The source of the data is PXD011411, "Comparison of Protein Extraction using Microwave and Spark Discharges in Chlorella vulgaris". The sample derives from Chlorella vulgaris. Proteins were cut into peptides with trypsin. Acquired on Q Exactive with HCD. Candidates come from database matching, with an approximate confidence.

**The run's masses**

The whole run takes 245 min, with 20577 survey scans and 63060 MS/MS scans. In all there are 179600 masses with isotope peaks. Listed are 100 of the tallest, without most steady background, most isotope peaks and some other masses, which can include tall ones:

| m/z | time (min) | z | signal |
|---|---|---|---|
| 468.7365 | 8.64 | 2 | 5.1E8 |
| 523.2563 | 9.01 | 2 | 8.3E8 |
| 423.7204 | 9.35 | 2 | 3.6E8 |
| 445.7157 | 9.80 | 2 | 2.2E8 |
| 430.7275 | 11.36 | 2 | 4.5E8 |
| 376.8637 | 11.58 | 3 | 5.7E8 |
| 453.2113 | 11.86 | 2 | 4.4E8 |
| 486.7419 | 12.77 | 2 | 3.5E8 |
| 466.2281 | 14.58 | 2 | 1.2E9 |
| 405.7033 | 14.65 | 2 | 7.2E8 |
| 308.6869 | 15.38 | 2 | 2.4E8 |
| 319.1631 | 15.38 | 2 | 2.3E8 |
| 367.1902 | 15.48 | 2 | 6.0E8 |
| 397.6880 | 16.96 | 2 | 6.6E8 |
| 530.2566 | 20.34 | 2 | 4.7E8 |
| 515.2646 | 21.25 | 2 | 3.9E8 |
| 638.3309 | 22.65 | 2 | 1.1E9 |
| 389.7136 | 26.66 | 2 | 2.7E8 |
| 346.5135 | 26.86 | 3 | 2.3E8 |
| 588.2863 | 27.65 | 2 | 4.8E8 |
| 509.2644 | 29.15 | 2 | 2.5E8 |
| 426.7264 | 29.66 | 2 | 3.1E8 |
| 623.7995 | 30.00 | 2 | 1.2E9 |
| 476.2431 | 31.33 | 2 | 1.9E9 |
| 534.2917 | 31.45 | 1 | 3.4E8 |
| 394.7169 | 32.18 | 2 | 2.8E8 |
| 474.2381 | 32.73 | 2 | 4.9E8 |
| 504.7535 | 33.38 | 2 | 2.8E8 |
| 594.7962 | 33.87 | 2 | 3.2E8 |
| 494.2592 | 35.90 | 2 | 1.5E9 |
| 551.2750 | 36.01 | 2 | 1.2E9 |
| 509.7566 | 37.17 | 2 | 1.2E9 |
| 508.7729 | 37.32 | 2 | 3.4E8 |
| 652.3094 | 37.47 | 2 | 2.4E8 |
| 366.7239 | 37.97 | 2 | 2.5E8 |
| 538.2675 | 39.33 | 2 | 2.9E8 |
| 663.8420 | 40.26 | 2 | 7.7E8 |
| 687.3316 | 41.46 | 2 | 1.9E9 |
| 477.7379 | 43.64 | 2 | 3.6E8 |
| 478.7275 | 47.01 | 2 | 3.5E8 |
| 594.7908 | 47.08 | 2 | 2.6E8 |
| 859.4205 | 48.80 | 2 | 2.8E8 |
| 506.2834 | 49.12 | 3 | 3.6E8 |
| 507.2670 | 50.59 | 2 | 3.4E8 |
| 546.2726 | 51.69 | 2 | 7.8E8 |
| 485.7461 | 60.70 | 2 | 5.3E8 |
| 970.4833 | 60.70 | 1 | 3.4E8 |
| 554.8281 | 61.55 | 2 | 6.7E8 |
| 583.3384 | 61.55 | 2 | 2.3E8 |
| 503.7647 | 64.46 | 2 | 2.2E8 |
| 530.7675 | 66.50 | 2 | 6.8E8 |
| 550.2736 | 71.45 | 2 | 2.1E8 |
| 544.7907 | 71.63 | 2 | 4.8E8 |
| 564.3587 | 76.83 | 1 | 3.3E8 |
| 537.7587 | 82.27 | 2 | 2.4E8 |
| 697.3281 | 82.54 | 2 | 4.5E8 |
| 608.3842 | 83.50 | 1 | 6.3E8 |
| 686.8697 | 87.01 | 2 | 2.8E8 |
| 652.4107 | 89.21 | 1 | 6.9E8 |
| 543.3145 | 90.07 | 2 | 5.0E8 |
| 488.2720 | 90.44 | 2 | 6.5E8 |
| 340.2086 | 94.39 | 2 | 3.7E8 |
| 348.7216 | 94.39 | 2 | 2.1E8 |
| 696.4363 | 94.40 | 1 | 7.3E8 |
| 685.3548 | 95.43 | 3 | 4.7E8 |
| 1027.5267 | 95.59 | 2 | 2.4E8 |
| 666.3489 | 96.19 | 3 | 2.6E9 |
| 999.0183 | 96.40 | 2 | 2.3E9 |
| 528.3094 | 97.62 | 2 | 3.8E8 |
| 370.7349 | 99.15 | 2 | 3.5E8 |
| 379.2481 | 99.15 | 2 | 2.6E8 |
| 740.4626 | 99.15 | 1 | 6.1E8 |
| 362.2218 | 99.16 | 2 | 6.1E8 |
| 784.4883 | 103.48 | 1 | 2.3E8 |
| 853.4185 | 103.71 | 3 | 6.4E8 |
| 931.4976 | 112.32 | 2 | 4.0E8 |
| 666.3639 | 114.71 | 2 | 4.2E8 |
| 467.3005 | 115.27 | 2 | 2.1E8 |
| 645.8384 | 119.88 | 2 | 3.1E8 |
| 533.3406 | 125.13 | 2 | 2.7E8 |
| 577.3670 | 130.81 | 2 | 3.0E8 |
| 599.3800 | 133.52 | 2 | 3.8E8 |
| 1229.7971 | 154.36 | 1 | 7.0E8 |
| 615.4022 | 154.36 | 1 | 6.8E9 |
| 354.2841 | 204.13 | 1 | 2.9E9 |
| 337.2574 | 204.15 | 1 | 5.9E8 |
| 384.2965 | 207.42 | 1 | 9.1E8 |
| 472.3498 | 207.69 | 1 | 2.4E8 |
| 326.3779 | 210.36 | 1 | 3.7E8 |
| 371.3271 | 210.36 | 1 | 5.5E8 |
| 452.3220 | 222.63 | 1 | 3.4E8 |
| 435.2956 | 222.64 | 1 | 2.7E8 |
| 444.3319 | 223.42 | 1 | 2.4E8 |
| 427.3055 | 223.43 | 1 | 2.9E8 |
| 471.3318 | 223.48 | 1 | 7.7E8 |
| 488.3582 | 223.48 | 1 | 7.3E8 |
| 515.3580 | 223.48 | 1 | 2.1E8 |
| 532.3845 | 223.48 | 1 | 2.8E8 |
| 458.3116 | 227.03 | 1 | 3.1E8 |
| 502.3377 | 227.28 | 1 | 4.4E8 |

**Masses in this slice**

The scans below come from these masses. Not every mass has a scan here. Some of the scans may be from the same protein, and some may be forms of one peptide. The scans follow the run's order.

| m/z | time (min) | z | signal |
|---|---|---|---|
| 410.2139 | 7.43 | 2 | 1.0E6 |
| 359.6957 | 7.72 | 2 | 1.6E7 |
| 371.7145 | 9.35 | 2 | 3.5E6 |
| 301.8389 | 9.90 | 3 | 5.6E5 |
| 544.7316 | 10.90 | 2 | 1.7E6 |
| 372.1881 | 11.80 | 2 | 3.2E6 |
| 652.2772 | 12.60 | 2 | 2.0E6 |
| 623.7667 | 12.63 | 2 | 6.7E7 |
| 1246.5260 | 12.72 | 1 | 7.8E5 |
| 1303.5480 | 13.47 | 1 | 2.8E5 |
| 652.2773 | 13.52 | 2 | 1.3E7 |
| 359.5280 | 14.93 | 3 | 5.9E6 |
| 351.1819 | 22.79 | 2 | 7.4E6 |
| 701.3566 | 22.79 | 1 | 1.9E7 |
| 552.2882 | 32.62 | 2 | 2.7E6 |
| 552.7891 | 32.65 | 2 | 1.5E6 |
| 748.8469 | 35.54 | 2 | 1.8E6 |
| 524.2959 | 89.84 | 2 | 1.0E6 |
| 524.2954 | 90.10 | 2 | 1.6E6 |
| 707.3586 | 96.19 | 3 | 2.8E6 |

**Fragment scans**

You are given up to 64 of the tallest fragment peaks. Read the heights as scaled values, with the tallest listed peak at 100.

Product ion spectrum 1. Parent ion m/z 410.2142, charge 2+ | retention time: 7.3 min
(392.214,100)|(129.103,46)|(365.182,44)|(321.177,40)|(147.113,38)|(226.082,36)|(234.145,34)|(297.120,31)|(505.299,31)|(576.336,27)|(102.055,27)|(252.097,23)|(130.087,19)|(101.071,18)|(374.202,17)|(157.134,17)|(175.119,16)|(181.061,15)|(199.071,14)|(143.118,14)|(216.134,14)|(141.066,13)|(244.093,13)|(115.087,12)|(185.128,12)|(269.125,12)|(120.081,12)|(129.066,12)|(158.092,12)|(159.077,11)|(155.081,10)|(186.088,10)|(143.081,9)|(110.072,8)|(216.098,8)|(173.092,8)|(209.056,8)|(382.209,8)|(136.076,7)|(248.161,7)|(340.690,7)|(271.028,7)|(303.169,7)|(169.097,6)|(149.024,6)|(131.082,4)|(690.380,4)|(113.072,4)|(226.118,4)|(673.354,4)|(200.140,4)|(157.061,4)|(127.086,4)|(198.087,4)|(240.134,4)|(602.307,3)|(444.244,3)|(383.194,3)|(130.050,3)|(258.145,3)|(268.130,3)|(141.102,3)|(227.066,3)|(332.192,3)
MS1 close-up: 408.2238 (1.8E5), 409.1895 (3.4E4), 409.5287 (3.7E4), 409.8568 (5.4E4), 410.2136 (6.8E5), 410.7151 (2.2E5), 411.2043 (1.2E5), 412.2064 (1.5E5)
Assignment: ENAIASSK (prob. 0.99)
Protein: Uncharacterized protein (D9Q98_002399, A0A9D4TWB6)
Peak annotations: y4 392.214, y1-H2O 129.103, y3 321.177, y1 147.113, b2-H2O 226.082, y2 234.145, b3-H2O 297.120, y5 505.299, y6 576.336, a1 102.055, y1-NH3 130.087, y4-H2O 374.202, int AI-CO 157.134, y2-H2O 216.134, int AS-H2O 141.066, b2 244.093, int AI 185.128, int NA-CO 158.092, int AS 159.077, int NA 186.088, a2 216.098, y3-H2O 303.169, int AS-CO 131.082, y7 690.380, y7-NH3 673.354, b2-NH3 227.066

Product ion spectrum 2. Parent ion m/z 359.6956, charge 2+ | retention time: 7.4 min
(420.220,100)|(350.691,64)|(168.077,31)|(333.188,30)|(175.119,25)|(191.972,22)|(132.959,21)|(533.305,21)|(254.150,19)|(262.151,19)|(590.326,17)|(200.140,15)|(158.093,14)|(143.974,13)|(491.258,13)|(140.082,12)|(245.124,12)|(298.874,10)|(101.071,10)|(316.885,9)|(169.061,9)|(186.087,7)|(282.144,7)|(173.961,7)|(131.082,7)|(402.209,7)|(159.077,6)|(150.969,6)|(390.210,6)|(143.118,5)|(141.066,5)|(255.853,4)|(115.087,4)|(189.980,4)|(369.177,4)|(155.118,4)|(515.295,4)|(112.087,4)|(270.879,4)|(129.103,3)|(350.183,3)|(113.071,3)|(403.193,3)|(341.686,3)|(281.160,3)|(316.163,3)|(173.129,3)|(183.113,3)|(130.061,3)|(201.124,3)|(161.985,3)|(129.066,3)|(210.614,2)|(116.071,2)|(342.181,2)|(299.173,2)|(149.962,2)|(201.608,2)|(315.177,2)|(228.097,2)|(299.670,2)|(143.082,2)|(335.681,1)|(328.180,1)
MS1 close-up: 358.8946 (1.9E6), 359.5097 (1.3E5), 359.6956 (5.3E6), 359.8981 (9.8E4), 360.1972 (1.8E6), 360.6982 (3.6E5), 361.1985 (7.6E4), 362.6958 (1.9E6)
Assignment: QGISASR (prob. 0.99)
Protein: Uncharacterized protein (D9Q98_002399, A0A9D4TWB6)
Peak annotations: y4 420.220, precursor-H2O++ 350.691, b2-H2O 168.077, y3 333.188, y1 175.119, y5 533.305, y2 262.151, y6 590.326, a2 158.093, y2-NH3 245.124, a1 101.071, b2-NH3 169.061, b2 186.087, b3-NH3 282.144, int SA-CO 131.082, y4-H2O 402.209, int SA 159.077, int SA-H2O 141.066, b4-NH3 369.177, y5-H2O 515.295, imm R-NH3 112.087, y4-NH3 403.193, b3-H2O 281.160, y3-NH3 316.163, int IS-CO 173.129, int IS-H2O 183.113, int IS 201.124, y4++ 210.614, b3 299.173, y4-H2O++ 201.608, y3-H2O 315.177

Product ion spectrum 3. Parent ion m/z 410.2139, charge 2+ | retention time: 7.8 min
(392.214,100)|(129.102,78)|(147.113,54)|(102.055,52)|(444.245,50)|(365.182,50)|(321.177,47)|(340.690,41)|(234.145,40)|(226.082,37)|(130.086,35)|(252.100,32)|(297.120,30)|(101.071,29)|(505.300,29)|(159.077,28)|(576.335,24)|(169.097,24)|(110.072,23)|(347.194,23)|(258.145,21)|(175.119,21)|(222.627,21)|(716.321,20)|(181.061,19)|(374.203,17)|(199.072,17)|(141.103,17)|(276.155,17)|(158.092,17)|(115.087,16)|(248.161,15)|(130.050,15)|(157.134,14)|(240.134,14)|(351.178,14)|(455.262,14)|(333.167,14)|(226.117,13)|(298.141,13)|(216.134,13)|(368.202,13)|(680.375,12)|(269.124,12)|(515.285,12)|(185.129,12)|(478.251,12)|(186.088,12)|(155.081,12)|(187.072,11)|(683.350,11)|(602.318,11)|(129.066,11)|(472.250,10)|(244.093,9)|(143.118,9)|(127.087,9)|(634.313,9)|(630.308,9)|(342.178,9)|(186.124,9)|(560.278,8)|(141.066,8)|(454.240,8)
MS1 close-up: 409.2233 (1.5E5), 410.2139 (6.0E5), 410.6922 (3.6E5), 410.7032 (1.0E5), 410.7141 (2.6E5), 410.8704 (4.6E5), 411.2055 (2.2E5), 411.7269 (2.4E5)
Same precursor as scan 1. Recurring here: scan 1's b2, y1, y2, y3, y4, y5 and y6.
Assignment: ENAIASSK (prob. 0.99)
Protein: Uncharacterized protein (D9Q98_002399, A0A9D4TWB6)
Peak annotations: y4 392.214, y1-H2O 129.102, y1 147.113, a1 102.055, y3 321.177, y2 234.145, b2-H2O 226.082, y1-NH3 130.086, b3-H2O 297.120, y5 505.300, y6 576.335, y4-H2O 374.203, y2-H2O 216.134, b2 244.093
Probable second peptide in the scan: KQAGSEDAPAEK [z=3] - y2 276.155, y3 347.194, y4 444.245, b5 472.250, y5 515.285, y6 630.308, b7 716.321

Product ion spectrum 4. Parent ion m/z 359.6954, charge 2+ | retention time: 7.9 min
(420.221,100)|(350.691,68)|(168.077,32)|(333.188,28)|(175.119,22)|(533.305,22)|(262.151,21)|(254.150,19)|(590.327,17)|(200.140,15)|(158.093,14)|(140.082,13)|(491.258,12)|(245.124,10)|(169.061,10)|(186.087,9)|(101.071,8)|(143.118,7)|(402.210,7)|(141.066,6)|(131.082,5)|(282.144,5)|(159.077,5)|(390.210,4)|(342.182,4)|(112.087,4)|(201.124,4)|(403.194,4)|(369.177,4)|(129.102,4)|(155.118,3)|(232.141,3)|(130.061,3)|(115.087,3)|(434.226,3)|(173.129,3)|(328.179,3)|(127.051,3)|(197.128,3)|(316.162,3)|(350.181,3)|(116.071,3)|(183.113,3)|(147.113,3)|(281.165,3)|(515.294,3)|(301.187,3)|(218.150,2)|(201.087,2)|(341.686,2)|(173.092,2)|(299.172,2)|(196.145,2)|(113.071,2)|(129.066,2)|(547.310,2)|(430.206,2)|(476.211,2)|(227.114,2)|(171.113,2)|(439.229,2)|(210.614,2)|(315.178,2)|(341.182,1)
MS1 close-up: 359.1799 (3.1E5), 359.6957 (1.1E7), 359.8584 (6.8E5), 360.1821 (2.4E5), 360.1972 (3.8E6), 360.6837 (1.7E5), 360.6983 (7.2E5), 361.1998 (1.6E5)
The same precursor as scan 2. Shared peaks include scan 2's b3, y1, y2, y3, y4, y4++, y5 and y6.
Assignment: QGISASR (prob. 0.99)
Protein: Uncharacterized protein (D9Q98_002399, A0A9D4TWB6)
Peak annotations: y4 420.221, precursor-H2O++ 350.691, b2-H2O 168.077, y3 333.188, y1 175.119, y5 533.305, y2 262.151, y6 590.327, a2 158.093, y2-NH3 245.124, b2-NH3 169.061, b2 186.087, a1 101.071, int GI-CO 143.118, y4-H2O 402.210, int SA-H2O 141.066, int SA-CO 131.082, b3-NH3 282.144, int SA 159.077, imm R-NH3 112.087, int IS 201.124, y4-NH3 403.194, b4-NH3 369.177, int IS-CO 173.129, y3-NH3 316.162, int IS-H2O 183.113, b3-H2O 281.165, y5-H2O 515.294, b3 299.172, int GI 171.113, b5-H2O 439.229, y4++ 210.614, y3-H2O 315.178

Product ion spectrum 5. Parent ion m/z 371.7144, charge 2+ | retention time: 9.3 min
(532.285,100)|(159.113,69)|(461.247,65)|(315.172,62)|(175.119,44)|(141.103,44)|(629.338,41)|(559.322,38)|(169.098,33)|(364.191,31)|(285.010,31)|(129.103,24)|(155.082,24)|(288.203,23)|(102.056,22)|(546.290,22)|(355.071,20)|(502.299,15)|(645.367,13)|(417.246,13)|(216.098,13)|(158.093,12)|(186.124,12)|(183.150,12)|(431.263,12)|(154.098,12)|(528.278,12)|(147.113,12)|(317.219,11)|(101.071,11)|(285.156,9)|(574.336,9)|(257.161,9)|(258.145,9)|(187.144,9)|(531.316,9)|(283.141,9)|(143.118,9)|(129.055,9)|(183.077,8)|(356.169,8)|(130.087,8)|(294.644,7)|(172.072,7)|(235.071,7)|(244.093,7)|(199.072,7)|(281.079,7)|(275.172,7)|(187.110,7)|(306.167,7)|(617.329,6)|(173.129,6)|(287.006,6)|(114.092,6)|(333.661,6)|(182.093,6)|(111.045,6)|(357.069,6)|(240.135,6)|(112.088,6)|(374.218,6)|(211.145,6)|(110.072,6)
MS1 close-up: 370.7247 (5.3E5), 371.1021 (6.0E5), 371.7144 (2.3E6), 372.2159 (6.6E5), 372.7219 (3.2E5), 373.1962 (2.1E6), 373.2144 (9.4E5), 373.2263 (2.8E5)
Assignment: LPASAQR (prob. 0.85)
Protein: NADH:ubiquinone oxidoreductase intermediate-associated protein 30 domain-containing protein (D9Q98_006095, A0A9D4Z0J5)
Peak annotations: y5 532.285, y4 461.247, y6++ 315.172, y1 175.119, y6 629.338, y1-NH3 158.093, a2 183.150, imm Q 101.071, y6-H2O++ 306.167, imm R-NH3 112.088, y3 374.218, b2 211.145

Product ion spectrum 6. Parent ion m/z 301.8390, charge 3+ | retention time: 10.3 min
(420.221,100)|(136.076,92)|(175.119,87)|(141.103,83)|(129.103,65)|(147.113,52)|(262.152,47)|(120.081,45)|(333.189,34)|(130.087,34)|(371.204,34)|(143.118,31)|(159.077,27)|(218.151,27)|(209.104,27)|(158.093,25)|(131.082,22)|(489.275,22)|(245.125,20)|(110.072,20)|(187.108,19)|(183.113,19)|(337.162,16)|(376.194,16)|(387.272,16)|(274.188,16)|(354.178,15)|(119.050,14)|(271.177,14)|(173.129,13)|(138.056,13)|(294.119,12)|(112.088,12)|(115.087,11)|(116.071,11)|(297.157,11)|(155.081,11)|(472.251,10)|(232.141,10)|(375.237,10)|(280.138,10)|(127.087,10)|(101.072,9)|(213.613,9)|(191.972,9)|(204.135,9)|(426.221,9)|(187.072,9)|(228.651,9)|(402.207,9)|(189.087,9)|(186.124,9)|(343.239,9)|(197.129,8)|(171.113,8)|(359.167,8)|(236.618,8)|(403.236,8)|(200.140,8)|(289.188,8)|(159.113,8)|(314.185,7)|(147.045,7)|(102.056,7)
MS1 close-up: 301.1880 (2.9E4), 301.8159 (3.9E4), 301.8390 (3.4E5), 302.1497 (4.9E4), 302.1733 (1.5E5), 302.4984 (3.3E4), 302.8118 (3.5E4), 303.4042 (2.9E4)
Compared with scan 2, this peptide measures about 185.12 Da heavier. Shared peaks include scan 2's y1, y2, y3 and y4. Moved by the same mass: scan 2's b2 to 371.204 (b3 here).
Assignment: (cam)-KQGISASR (prob. 0.70); or K(cam)QGISASR (prob. 0.05)
Protein: Uncharacterized protein (D9Q98_002399, A0A9D4TWB6), if the peptide is right
Peak annotations (first sequence): y4 420.221, y1 175.119, y2 262.152, y3 333.189, b3 371.204, y1-NH3 158.093, y2-NH3 245.125, b3-NH3 354.178, imm R-NH3 112.088, b2-NH3 297.157, imm Q 101.072, y4-H2O 402.207, b1 186.124, b2 314.185

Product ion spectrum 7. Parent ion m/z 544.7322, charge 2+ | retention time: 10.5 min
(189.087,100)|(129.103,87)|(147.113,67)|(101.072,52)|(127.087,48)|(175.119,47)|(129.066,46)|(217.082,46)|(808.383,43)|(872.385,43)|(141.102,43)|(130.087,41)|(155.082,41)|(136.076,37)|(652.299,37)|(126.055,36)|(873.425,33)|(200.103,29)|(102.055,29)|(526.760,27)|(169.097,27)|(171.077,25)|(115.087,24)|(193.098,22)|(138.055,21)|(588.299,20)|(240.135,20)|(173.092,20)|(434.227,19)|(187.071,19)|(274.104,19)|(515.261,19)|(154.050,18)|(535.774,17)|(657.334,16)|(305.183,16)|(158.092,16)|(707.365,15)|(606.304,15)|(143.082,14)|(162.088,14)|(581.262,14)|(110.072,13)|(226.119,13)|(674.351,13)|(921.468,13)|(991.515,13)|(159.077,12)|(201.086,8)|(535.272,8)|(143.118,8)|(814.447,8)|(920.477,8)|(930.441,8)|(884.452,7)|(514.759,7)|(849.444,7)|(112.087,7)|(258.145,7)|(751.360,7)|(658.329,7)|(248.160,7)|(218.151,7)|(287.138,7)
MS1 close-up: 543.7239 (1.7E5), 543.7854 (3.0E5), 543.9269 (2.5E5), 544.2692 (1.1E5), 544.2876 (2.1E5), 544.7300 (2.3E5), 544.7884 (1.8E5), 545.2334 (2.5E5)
Assignment: SEGYAM(ox)EGTK (prob. 0.99)
Protein: Uncharacterized protein (D9Q98_002399, A0A9D4TWB6)
Peak annotations: a2 189.087, y1-H2O 129.103, y1 147.113, b2 217.082, y8-CH4SO 808.383, y8 872.385, y1-NH3 130.087, imm Y 136.076, y6 652.299, imm E 102.055, y6-CH4SO 588.299, y4 434.227, b3 274.104, y3 305.183, y5 581.262, y7-CH4SO 751.360, y2 248.160

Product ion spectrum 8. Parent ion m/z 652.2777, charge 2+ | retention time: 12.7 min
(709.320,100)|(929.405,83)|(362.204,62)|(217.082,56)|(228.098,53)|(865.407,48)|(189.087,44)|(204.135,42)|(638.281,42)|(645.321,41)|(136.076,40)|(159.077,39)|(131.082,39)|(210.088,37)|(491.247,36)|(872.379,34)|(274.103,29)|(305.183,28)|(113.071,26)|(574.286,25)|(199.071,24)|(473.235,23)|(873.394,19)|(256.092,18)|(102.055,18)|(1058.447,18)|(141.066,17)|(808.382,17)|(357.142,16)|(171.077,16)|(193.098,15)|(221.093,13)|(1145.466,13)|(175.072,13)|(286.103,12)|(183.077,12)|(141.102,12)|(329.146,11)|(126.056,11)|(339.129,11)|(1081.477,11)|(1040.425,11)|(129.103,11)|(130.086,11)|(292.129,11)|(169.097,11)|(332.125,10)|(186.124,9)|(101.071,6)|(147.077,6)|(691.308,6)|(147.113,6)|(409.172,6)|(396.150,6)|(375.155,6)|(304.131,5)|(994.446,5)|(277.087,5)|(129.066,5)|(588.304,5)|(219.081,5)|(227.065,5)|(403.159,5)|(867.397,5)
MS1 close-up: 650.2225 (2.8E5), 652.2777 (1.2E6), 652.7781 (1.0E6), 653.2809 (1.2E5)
Assignment: ASSEGYAM(ox)EGTK(cam) (prob. 0.35); or ASSEGYAM(ox)E(cam)GTK (prob. 0.30)
Protein: Uncharacterized protein (D9Q98_002399, A0A9D4TWB6), if the peptide is right
Peak annotations (first sequence): y6 709.320, y8 929.405, y3 362.204, int SE 217.082, b3-H2O 228.098, y8-CH4SO 865.407, int SE-CO 189.087, y1 204.135, y5 638.281, y6-CH4SO 645.321, imm Y 136.076, b2 159.077, a2 131.082, y4 491.247, y7 872.379, int SEG 274.103, y2 305.183, y5-CH4SO 574.286, int SE-H2O 199.071, y4-H2O 473.235, int SEG-H2O 256.092, imm E 102.055, y9 1058.447, b2-H2O 141.066, y7-CH4SO 808.382, b4-H2O 357.142, int GY-CO 193.098, int GY 221.093, int SS 175.072, y10-CH4SO 1081.477, int GYA 292.129, y1-H2O 186.124, int SS-CO 147.077, y6-H2O 691.308, b4 375.155, y9-CH4SO 994.446, int M(ox)E 277.087, int AM(ox) 219.081

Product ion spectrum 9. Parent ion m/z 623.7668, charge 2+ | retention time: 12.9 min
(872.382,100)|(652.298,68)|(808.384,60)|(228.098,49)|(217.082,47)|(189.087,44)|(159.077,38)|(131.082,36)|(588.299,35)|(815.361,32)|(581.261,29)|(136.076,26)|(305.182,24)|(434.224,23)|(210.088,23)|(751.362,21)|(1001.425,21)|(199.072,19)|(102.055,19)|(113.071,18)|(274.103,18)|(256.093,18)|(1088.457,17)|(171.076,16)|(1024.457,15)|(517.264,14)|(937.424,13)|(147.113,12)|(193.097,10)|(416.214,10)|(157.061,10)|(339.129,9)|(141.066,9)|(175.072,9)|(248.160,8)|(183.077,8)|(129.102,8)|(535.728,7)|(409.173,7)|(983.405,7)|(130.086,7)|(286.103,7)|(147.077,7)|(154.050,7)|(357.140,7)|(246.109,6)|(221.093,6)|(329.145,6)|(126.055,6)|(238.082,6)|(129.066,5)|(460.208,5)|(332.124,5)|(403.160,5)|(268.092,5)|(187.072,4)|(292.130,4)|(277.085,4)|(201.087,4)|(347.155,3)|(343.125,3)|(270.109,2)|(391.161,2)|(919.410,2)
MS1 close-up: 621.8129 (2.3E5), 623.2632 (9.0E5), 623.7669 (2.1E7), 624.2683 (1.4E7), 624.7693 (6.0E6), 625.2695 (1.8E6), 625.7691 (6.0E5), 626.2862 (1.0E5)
Relative to scan 7, the neutral mass is about 158.07 Da heavier. The peaks in common include that scan's y1, y2, y3, y4, y5, y6 and y8.
Assignment: ASSEGYAM(ox)EGTK (prob. 0.99)
Protein: Uncharacterized protein (D9Q98_002399, A0A9D4TWB6)
Peak annotations: y8 872.382, y6 652.298, y8-CH4SO 808.384, b3-H2O 228.098, int SE 217.082, int SE-CO 189.087, b2 159.077, a2 131.082, y6-CH4SO 588.299, y7 815.361, y5 581.261, imm Y 136.076, y3 305.182, y4 434.224, y7-CH4SO 751.362, y9 1001.425, int SE-H2O 199.072, imm E 102.055, int SEG 274.103, int SEG-H2O 256.093, y10 1088.457, y10-CH4SO 1024.457, y5-CH4SO 517.264, y9-CH4SO 937.424, y1 147.113, int GY-CO 193.097, y4-H2O 416.214, int SS-H2O 157.061, b2-H2O 141.066, int SS 175.072, y2 248.160, y1-H2O 129.102, y10-H2O++ 535.728, y9-H2O 983.405, y1-NH3 130.086, int SS-CO 147.077, b4-H2O 357.140, b3 246.109, int GY 221.093, int EG 187.072, int GYA 292.130, int M(ox)E 277.085

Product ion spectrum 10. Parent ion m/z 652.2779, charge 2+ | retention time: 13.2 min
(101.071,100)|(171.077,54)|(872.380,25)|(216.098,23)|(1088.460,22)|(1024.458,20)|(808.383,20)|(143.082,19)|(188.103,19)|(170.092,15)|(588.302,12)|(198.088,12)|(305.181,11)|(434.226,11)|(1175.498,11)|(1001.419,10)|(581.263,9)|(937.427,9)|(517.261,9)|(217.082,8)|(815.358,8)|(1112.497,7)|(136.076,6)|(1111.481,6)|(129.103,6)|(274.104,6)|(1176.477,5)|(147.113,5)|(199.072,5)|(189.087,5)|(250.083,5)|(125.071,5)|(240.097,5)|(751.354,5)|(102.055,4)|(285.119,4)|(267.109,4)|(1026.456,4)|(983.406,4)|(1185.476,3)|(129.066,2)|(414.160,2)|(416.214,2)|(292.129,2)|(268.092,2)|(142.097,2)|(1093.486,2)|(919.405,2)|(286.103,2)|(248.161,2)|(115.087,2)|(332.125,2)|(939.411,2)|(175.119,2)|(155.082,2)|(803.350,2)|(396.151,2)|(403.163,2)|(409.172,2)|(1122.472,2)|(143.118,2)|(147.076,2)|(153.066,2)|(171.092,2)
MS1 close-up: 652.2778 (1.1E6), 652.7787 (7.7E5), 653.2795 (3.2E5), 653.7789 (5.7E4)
Relative to scan 9, the neutral mass is about 57.02 Da heavier. The peaks in common include scan 9's y2, y3, y4, y5, y7, y8, y9 and y10. Shifted by that mass: scan 9's b2 to 216.098.
Assignment: (cam)-ASSEGYAM(ox)EGTK (prob. 0.85)
Protein: Uncharacterized protein (D9Q98_002399, A0A9D4TWB6)
Peak annotations: a1 101.071, y8 872.380, b2 216.098, y10 1088.460, y10-CH4SO 1024.458, y8-CH4SO 808.383, a2 188.103, y6-CH4SO 588.302, b2-H2O 198.088, y3 305.181, y4 434.226, y11 1175.498, y9 1001.419, y5 581.263, y9-CH4SO 937.427, y5-CH4SO 517.261, int SE 217.082, y7 815.358, imm Y 136.076, y1-H2O 129.103, int SEG 274.104, y1 147.113, int SE-H2O 199.072, int SE-CO 189.087, imm E 102.055, b3-H2O 285.119, y9-H2O 983.406, b1 129.066, b4-H2O 414.160, y4-H2O 416.214, int GYA 292.129, y2 248.161

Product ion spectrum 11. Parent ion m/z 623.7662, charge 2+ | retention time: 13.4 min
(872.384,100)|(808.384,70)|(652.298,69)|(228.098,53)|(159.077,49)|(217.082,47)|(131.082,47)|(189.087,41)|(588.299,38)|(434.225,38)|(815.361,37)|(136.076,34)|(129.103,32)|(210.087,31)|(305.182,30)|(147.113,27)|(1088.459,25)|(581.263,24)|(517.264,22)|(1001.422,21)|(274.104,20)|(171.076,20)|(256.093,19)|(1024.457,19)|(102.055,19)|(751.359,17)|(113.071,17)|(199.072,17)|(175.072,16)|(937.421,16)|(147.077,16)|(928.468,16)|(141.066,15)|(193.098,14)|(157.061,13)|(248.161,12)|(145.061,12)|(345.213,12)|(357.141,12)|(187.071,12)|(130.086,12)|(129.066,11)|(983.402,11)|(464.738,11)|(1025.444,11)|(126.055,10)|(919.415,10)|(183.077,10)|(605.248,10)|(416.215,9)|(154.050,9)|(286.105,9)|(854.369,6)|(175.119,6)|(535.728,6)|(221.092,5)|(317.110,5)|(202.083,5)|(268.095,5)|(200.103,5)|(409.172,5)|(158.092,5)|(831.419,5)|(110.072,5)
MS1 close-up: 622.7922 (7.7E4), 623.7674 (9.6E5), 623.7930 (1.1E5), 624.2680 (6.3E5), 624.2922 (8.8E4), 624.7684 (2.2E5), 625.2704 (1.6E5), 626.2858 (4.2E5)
The same precursor as scan 9. Shared peaks include scan 9's y3, y4, y5, y6, y7, y8, y9 and y10.
Assignment: ASSEGYAM(ox)EGTK (prob. 0.99)
Protein: Uncharacterized protein (D9Q98_002399, A0A9D4TWB6)
Peak annotations: y8 872.384, y8-CH4SO 808.384, y6 652.298, b3-H2O 228.098, b2 159.077, int SE 217.082, a2 131.082, int SE-CO 189.087, y6-CH4SO 588.299, y4 434.225, y7 815.361, imm Y 136.076, y1-H2O 129.103, y3 305.182, y1 147.113, y10 1088.459, y5 581.263, y5-CH4SO 517.264, y9 1001.422, int SEG 274.104, int SEG-H2O 256.093, y10-CH4SO 1024.457, imm E 102.055, y7-CH4SO 751.359, int SE-H2O 199.072, int SS 175.072, int SS-CO 147.077, b2-H2O 141.066, int GY-CO 193.098, int SS-H2O 157.061, y2 248.161, b4-H2O 357.141, int EG 187.071, y1-NH3 130.086, y4-H2O 416.215, y8-H2O 854.369, y10-H2O++ 535.728, int GY 221.092

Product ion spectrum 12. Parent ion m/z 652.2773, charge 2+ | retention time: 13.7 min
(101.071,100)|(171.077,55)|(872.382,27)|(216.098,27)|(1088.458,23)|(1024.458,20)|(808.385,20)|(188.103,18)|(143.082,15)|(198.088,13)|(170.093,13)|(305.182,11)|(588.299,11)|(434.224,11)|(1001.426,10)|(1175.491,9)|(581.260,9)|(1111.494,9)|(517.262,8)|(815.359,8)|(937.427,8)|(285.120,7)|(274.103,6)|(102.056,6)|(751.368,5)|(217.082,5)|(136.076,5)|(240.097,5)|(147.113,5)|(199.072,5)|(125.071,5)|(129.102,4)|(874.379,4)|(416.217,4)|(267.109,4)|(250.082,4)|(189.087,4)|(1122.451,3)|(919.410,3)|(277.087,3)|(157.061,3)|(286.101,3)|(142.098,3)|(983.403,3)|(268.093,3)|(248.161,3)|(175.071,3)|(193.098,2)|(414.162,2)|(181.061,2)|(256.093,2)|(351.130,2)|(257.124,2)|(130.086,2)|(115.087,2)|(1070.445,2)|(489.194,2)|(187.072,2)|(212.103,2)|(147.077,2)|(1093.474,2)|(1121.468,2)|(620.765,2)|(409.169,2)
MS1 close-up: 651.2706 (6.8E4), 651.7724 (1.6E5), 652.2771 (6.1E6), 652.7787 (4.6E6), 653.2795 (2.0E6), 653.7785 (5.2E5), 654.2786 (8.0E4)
The same precursor as scan 10. The peaks in common include scan 10's y3, y4, y5, y7, y8, y9, y10 and y11.
Assignment: (cam)-ASSEGYAM(ox)EGTK (prob. 0.80)
Protein: Uncharacterized protein (D9Q98_002399, A0A9D4TWB6), if the peptide is right
Peak annotations: a1 101.071, y8 872.382, b2 216.098, y10 1088.458, y10-CH4SO 1024.458, y8-CH4SO 808.385, a2 188.103, b2-H2O 198.088, y3 305.182, y6-CH4SO 588.299, y4 434.224, y9 1001.426, y11 1175.491, y5 581.260, y11-CH4SO 1111.494, y5-CH4SO 517.262, y7 815.359, y9-CH4SO 937.427, b3-H2O 285.120, int SEG 274.103, imm E 102.056, int SE 217.082, imm Y 136.076, y1 147.113, int SE-H2O 199.072, y1-H2O 129.102, y4-H2O 416.217, int SE-CO 189.087, int M(ox)E 277.087, int SS-H2O 157.061, y2 248.161, int SS 175.071, b4-H2O 414.162, int SEG-H2O 256.093, y1-NH3 130.086, y10-H2O 1070.445, b5 489.194, int EG 187.072, int SS-CO 147.077

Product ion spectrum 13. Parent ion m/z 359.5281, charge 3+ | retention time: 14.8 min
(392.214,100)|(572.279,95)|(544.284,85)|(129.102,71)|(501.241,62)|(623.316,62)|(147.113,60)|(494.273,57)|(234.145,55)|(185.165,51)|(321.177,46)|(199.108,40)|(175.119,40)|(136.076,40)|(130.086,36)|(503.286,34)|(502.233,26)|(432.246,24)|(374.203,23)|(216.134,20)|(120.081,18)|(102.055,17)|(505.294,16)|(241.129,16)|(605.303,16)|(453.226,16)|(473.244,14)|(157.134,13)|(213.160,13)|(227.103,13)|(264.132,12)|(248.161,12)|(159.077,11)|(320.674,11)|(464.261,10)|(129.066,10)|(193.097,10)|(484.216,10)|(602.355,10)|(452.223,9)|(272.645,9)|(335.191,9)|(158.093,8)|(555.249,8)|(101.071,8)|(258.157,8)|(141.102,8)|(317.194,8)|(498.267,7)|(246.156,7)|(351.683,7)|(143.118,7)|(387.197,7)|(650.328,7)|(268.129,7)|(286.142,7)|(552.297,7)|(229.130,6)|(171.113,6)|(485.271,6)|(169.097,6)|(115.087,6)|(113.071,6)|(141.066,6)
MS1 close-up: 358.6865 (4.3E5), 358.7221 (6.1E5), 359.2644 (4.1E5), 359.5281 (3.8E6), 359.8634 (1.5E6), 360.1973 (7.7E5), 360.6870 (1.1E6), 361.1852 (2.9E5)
Relative to scan 1, this peptide measures about 257.15 Da heavier. Recurring here: that scan's y1, y2, y3, y4 and y5. Moved by the same mass: that scan's b2 to 501.241 (b4 here).
Assignment: TRENAIASSK (prob. 0.99)
Protein: Uncharacterized protein (D9Q98_002399, A0A9D4TWB6)
Peak annotations: y4 392.214, b5 572.279, a5 544.284, y1-H2O 129.102, b4 501.241, y1 147.113, y2 234.145, y3 321.177, y1-NH3 130.086, y4-H2O 374.203, y2-H2O 216.134, imm E 102.055, y5 505.294, b2-NH3 241.129, a4 473.244, b4-NH3 484.216, b5-NH3 555.249, b2 258.157, b3 387.197

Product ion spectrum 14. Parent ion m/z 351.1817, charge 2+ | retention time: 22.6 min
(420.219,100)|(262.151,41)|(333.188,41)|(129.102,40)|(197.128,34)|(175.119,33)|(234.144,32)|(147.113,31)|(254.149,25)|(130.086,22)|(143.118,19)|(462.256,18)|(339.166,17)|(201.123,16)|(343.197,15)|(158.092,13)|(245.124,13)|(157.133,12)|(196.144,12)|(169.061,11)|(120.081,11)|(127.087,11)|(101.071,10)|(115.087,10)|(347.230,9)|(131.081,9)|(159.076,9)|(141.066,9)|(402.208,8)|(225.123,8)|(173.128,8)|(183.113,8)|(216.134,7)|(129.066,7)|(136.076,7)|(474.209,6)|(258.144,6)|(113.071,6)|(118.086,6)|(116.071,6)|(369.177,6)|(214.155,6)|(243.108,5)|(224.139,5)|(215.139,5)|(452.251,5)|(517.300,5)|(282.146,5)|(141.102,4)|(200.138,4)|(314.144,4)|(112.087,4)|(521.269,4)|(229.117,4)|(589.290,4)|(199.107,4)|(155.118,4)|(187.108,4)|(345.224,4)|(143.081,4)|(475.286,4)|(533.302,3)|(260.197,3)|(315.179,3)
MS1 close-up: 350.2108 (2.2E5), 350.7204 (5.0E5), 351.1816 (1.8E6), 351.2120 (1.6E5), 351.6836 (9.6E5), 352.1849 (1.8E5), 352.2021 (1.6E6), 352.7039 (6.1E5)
Compared with scan 4, this peptide measures about 17.03 Da lighter. Shared peaks include scan 4's y1, y2, y3, y4 and y5. Shifted by that mass: that scan's b2 to 169.061, b3 to 282.146.
Assignment: (pyro)-QGISASR (prob. 0.99)
Protein: Uncharacterized protein (D9Q98_002399, A0A9D4TWB6)
Peak annotations: y4 420.219, y2 262.151, y3 333.188, y1 175.119, a3 254.149, y1-NH3 158.092, y2-NH3 245.124, b2 169.061, imm Q 101.071, a2 141.066, y4-H2O 402.208, int GIS 258.144, b4 369.177, b3 282.146, imm R-NH3 112.087, y5 533.302, y3-H2O 315.179

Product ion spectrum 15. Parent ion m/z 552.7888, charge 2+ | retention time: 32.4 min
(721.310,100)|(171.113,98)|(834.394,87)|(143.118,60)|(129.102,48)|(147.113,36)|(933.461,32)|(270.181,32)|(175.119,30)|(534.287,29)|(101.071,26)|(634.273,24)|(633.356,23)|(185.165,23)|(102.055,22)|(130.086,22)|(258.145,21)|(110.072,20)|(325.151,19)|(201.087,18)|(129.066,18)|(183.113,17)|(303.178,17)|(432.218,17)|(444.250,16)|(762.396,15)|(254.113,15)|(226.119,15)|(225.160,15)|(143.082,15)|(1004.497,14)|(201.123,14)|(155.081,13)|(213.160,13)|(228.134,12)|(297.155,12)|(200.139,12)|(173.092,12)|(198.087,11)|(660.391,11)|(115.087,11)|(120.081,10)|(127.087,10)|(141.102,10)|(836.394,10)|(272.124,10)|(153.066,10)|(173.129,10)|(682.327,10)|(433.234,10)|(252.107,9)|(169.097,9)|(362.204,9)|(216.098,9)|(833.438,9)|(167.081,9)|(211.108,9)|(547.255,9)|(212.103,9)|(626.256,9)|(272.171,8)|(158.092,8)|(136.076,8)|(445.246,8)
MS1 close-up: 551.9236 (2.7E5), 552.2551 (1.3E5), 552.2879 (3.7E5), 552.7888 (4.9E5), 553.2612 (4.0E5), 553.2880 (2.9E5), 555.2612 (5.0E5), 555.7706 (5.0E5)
Assignment: VAVLSSDEQR isolated at M+1 (prob. 0.99)
Protein: Uncharacterized protein (D9Q98_007642, A0A9D4TMF9)
Peak annotations: y6 721.310, b2 171.113, y7 834.394, a2 143.118, y8 933.461, b3 270.181, y1 175.119, imm Q 101.071, y5 634.273, int VL-CO 185.165, imm E 102.055, int LS-H2O 183.113, y2 303.178, y3 432.218, y9 1004.497, int LS 201.123, int VL 213.160, int LS-CO 173.129, y1-NH3 158.092

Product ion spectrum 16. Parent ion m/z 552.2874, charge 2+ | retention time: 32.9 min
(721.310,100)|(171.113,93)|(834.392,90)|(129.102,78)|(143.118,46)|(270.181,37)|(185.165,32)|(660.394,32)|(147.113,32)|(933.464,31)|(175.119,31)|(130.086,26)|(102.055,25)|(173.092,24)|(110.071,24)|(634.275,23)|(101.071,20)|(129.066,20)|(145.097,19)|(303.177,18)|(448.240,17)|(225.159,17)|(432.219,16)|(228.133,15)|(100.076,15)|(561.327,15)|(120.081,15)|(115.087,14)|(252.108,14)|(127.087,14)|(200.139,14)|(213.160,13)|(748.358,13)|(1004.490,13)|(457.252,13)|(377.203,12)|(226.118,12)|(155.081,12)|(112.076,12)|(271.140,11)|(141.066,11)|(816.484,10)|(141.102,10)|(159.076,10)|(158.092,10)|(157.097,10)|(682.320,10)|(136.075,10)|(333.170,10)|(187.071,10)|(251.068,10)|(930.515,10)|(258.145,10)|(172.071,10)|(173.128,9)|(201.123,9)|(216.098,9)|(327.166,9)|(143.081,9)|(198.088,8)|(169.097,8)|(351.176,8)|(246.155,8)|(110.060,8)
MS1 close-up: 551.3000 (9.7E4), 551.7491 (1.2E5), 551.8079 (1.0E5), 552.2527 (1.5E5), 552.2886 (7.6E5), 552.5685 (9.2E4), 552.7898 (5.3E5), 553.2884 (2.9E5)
Assignment: VAVLSSDEQR (prob. 0.99)
Protein: Uncharacterized protein (D9Q98_007642, A0A9D4TMF9)
Peak annotations: y6 721.310, b2 171.113, y7 834.392, a2 143.118, b3 270.181, y8 933.464, y1 175.119, imm E 102.055, y5 634.275, imm Q 101.071, y2 303.177, y3 432.219, y9 1004.490, y1-NH3 158.092

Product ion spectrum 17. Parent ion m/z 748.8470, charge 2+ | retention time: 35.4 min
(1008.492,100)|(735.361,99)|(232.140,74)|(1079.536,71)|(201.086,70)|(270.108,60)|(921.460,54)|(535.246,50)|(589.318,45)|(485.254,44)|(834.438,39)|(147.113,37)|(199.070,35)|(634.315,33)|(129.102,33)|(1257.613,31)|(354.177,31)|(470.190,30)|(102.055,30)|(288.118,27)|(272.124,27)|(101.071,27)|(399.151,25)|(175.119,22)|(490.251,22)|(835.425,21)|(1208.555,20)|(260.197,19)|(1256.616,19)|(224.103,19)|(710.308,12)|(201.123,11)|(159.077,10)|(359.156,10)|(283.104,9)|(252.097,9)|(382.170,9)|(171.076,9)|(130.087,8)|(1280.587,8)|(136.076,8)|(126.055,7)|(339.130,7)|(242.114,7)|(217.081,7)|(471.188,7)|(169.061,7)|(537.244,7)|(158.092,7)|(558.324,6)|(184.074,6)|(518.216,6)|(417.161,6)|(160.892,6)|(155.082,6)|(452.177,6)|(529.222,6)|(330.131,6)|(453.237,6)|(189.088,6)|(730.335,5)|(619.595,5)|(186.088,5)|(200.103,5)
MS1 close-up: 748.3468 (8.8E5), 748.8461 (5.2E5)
Assignment: ESAEASSVTVTSDGR isolated at M+1 (prob. 0.99)
Protein: NADH:ubiquinone oxidoreductase intermediate-associated protein 30 domain-containing protein (D9Q98_006095, A0A9D4Z0J5)
Peak annotations: y10 1008.492, y7 735.361, y2 232.140, y11 1079.536, int AE 201.086, b3-H2O 270.108, y9 921.460, y5 535.246, y8 834.438, b2-H2O 199.070, y6 634.315, b5-H2O 470.190, a1 102.055, b3 288.118, int AEA 272.124, b4-H2O 399.151, y1 175.119, int VT 201.123, int SA 159.077, int SAEA 359.156, b2 217.081, y1-NH3 158.092, y5-NH3 518.216, b4 417.161, a2 189.088

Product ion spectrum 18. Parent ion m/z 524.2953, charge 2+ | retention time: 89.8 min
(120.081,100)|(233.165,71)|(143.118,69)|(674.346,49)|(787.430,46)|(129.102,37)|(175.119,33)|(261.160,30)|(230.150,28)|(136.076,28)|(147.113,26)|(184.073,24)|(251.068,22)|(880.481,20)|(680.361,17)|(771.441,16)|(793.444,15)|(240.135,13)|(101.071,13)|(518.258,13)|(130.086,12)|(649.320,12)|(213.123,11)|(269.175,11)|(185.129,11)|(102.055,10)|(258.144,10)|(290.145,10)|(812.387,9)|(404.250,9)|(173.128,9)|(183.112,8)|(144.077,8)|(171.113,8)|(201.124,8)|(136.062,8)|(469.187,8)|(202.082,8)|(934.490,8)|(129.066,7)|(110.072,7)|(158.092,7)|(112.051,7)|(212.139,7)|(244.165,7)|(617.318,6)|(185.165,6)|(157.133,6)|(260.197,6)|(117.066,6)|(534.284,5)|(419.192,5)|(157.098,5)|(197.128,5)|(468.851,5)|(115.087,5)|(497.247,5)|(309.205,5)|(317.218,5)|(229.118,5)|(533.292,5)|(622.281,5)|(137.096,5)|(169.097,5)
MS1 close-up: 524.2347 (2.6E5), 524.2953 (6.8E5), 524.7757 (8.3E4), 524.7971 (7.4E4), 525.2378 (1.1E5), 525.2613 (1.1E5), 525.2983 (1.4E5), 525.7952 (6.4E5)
Assignment: LFLGVVEDR (prob. 0.99)
Protein: NADH:ubiquinone oxidoreductase intermediate-associated protein 30 domain-containing protein (D9Q98_006095, A0A9D4Z0J5)
Peak annotations: imm F 120.081, a2 233.165, y6 674.346, y7 787.430, y1 175.119, b2 261.160, y4 518.258, imm E 102.055, y2 290.145, y8 934.490, y1-NH3 158.092, y5 617.318, y3 419.192

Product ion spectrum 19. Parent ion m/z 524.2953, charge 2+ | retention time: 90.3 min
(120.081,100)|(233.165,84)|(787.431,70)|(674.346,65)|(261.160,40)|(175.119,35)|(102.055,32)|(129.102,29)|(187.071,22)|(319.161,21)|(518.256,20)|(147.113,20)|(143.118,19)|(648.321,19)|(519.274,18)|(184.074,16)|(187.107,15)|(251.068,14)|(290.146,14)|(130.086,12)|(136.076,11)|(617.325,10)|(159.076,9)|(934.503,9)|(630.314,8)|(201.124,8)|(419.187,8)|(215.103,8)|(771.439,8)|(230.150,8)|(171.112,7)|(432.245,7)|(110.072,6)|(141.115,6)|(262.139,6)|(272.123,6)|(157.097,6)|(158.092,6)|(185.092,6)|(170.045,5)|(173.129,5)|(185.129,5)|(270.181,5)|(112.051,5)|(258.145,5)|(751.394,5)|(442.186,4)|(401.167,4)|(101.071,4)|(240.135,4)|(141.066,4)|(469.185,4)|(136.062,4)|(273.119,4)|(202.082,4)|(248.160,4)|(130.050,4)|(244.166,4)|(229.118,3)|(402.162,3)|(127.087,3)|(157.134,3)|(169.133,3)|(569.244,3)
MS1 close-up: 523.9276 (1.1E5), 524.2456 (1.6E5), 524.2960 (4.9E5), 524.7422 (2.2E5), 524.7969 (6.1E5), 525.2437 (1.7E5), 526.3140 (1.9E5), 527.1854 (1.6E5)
The same precursor as scan 18. The peaks in common include that scan's y1, y2, y3, y4, y5, y6, y7 and y8.
Assignment: LFLGVVEDR (prob. 0.99)
Protein: NADH:ubiquinone oxidoreductase intermediate-associated protein 30 domain-containing protein (D9Q98_006095, A0A9D4Z0J5)
Peak annotations: imm F 120.081, a2 233.165, y7 787.431, y6 674.346, b2 261.160, y1 175.119, imm E 102.055, int GV-CO 129.102, y4 518.256, int LG-CO 143.118, y2 290.146, y5 617.325, y8 934.503, int VE-CO 201.124, y3 419.187, int LG 171.112, int GV 157.097, y1-NH3 158.092, int LGV 270.181, y2-NH3 273.119, int VE 229.118, y3-NH3 402.162

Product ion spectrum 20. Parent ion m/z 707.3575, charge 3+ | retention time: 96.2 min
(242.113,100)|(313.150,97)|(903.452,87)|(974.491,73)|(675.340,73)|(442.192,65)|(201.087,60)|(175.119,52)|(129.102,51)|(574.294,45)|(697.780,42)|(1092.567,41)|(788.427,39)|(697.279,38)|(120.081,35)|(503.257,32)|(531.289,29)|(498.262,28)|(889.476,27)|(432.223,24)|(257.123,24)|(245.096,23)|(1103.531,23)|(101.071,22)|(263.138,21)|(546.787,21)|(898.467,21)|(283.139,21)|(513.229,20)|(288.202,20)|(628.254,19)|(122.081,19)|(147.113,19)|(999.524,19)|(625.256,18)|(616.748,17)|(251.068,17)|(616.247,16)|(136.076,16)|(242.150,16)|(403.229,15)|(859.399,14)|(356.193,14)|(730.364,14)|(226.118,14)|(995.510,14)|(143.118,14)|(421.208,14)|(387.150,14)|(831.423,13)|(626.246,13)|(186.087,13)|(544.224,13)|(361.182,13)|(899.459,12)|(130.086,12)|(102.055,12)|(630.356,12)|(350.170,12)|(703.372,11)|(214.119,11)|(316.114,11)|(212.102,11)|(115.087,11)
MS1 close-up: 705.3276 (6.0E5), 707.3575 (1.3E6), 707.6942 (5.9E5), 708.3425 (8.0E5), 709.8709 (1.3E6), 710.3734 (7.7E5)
Assignment: AGLEPFPM(ox)PAPPPAPVTEER isolated at M+1 (prob. 0.85)
Protein: NADH:ubiquinone oxidoreductase intermediate-associated protein 30 domain-containing protein (D9Q98_006095, A0A9D4Z0J5)
Peak annotations: y1 175.119, y10 1092.567, imm F 120.081, y9++ 498.262, a2 101.071, y10++ 546.787, y8 898.467, b3 242.150, b8 859.399, y6 730.364, y9 995.510, imm E 102.055

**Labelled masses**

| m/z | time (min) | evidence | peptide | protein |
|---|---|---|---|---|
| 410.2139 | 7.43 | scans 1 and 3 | ENAIASSK | Uncharacterized protein (A0A9D4TWB6) |
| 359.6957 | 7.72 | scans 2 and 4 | QGISASR | Uncharacterized protein (A0A9D4TWB6) |
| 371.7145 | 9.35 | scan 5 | LPASAQR | NADH:ubiquinone oxidoreductase intermediate-associated protein 30 domain-containing protein (A0A9D4Z0J5) |
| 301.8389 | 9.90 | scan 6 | (cam)-KQGISASR (uncertain) | Uncharacterized protein (A0A9D4TWB6), if the peptide is right |
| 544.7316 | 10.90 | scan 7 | SEGYAM(ox)EGTK | Uncharacterized protein (A0A9D4TWB6) |
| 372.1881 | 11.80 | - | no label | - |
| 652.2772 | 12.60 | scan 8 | ASSEGYAM(ox)EGTK(cam) (only a guess) | Uncharacterized protein (A0A9D4TWB6), if the peptide is right |
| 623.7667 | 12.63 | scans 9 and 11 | ASSEGYAM(ox)EGTK | Uncharacterized protein (A0A9D4TWB6) |
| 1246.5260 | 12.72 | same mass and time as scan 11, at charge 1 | ASSEGYAM(ox)EGTK | Uncharacterized protein (A0A9D4TWB6) |
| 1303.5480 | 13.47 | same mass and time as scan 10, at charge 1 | (cam)-ASSEGYAM(ox)EGTK | Uncharacterized protein (A0A9D4TWB6) |
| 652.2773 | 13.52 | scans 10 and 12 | (cam)-ASSEGYAM(ox)EGTK | Uncharacterized protein (A0A9D4TWB6) |
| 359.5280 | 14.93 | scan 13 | TRENAIASSK | Uncharacterized protein (A0A9D4TWB6) |
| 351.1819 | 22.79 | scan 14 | (pyro)-QGISASR | Uncharacterized protein (A0A9D4TWB6) |
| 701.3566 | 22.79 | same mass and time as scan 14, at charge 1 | (pyro)-QGISASR | Uncharacterized protein (A0A9D4TWB6) |
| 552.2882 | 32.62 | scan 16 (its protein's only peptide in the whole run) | VAVLSSDEQR | Uncharacterized protein (A0A9D4TMF9) (rests on one peptide) |
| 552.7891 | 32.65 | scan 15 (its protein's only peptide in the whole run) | VAVLSSDEQR isolated at M+1 | Uncharacterized protein (A0A9D4TMF9) (rests on one peptide) |
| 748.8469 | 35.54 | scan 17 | ESAEASSVTVTSDGR isolated at M+1 | NADH:ubiquinone oxidoreductase intermediate-associated protein 30 domain-containing protein (A0A9D4Z0J5) |
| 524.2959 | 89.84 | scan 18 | LFLGVVEDR | NADH:ubiquinone oxidoreductase intermediate-associated protein 30 domain-containing protein (A0A9D4Z0J5) |
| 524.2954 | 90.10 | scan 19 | LFLGVVEDR | NADH:ubiquinone oxidoreductase intermediate-associated protein 30 domain-containing protein (A0A9D4Z0J5) |
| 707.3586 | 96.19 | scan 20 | AGLEPFPM(ox)PAPPPAPVTEER isolated at M+1 | NADH:ubiquinone oxidoreductase intermediate-associated protein 30 domain-containing protein (A0A9D4Z0J5) |

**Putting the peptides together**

- Scans 1, 2, 3, 4, 7, 9, 10, 11, 13 and 14: 5 peptides of Uncharacterized protein (D9Q98_002399, A0A9D4TWB6). These scans cover residues 67-78, 80-86 and 94-103 of its 103 residues. Scans 6, 8 and 12 may belong here too.
- Scans 5, 17, 18, 19 and 20: 4 peptides of NADH:ubiquinone oxidoreductase intermediate-associated protein 30 domain-containing protein (D9Q98_006095, A0A9D4Z0J5). These scans cover residues 550-558, 563-582, 609-623 and 749-755 of its 755 residues.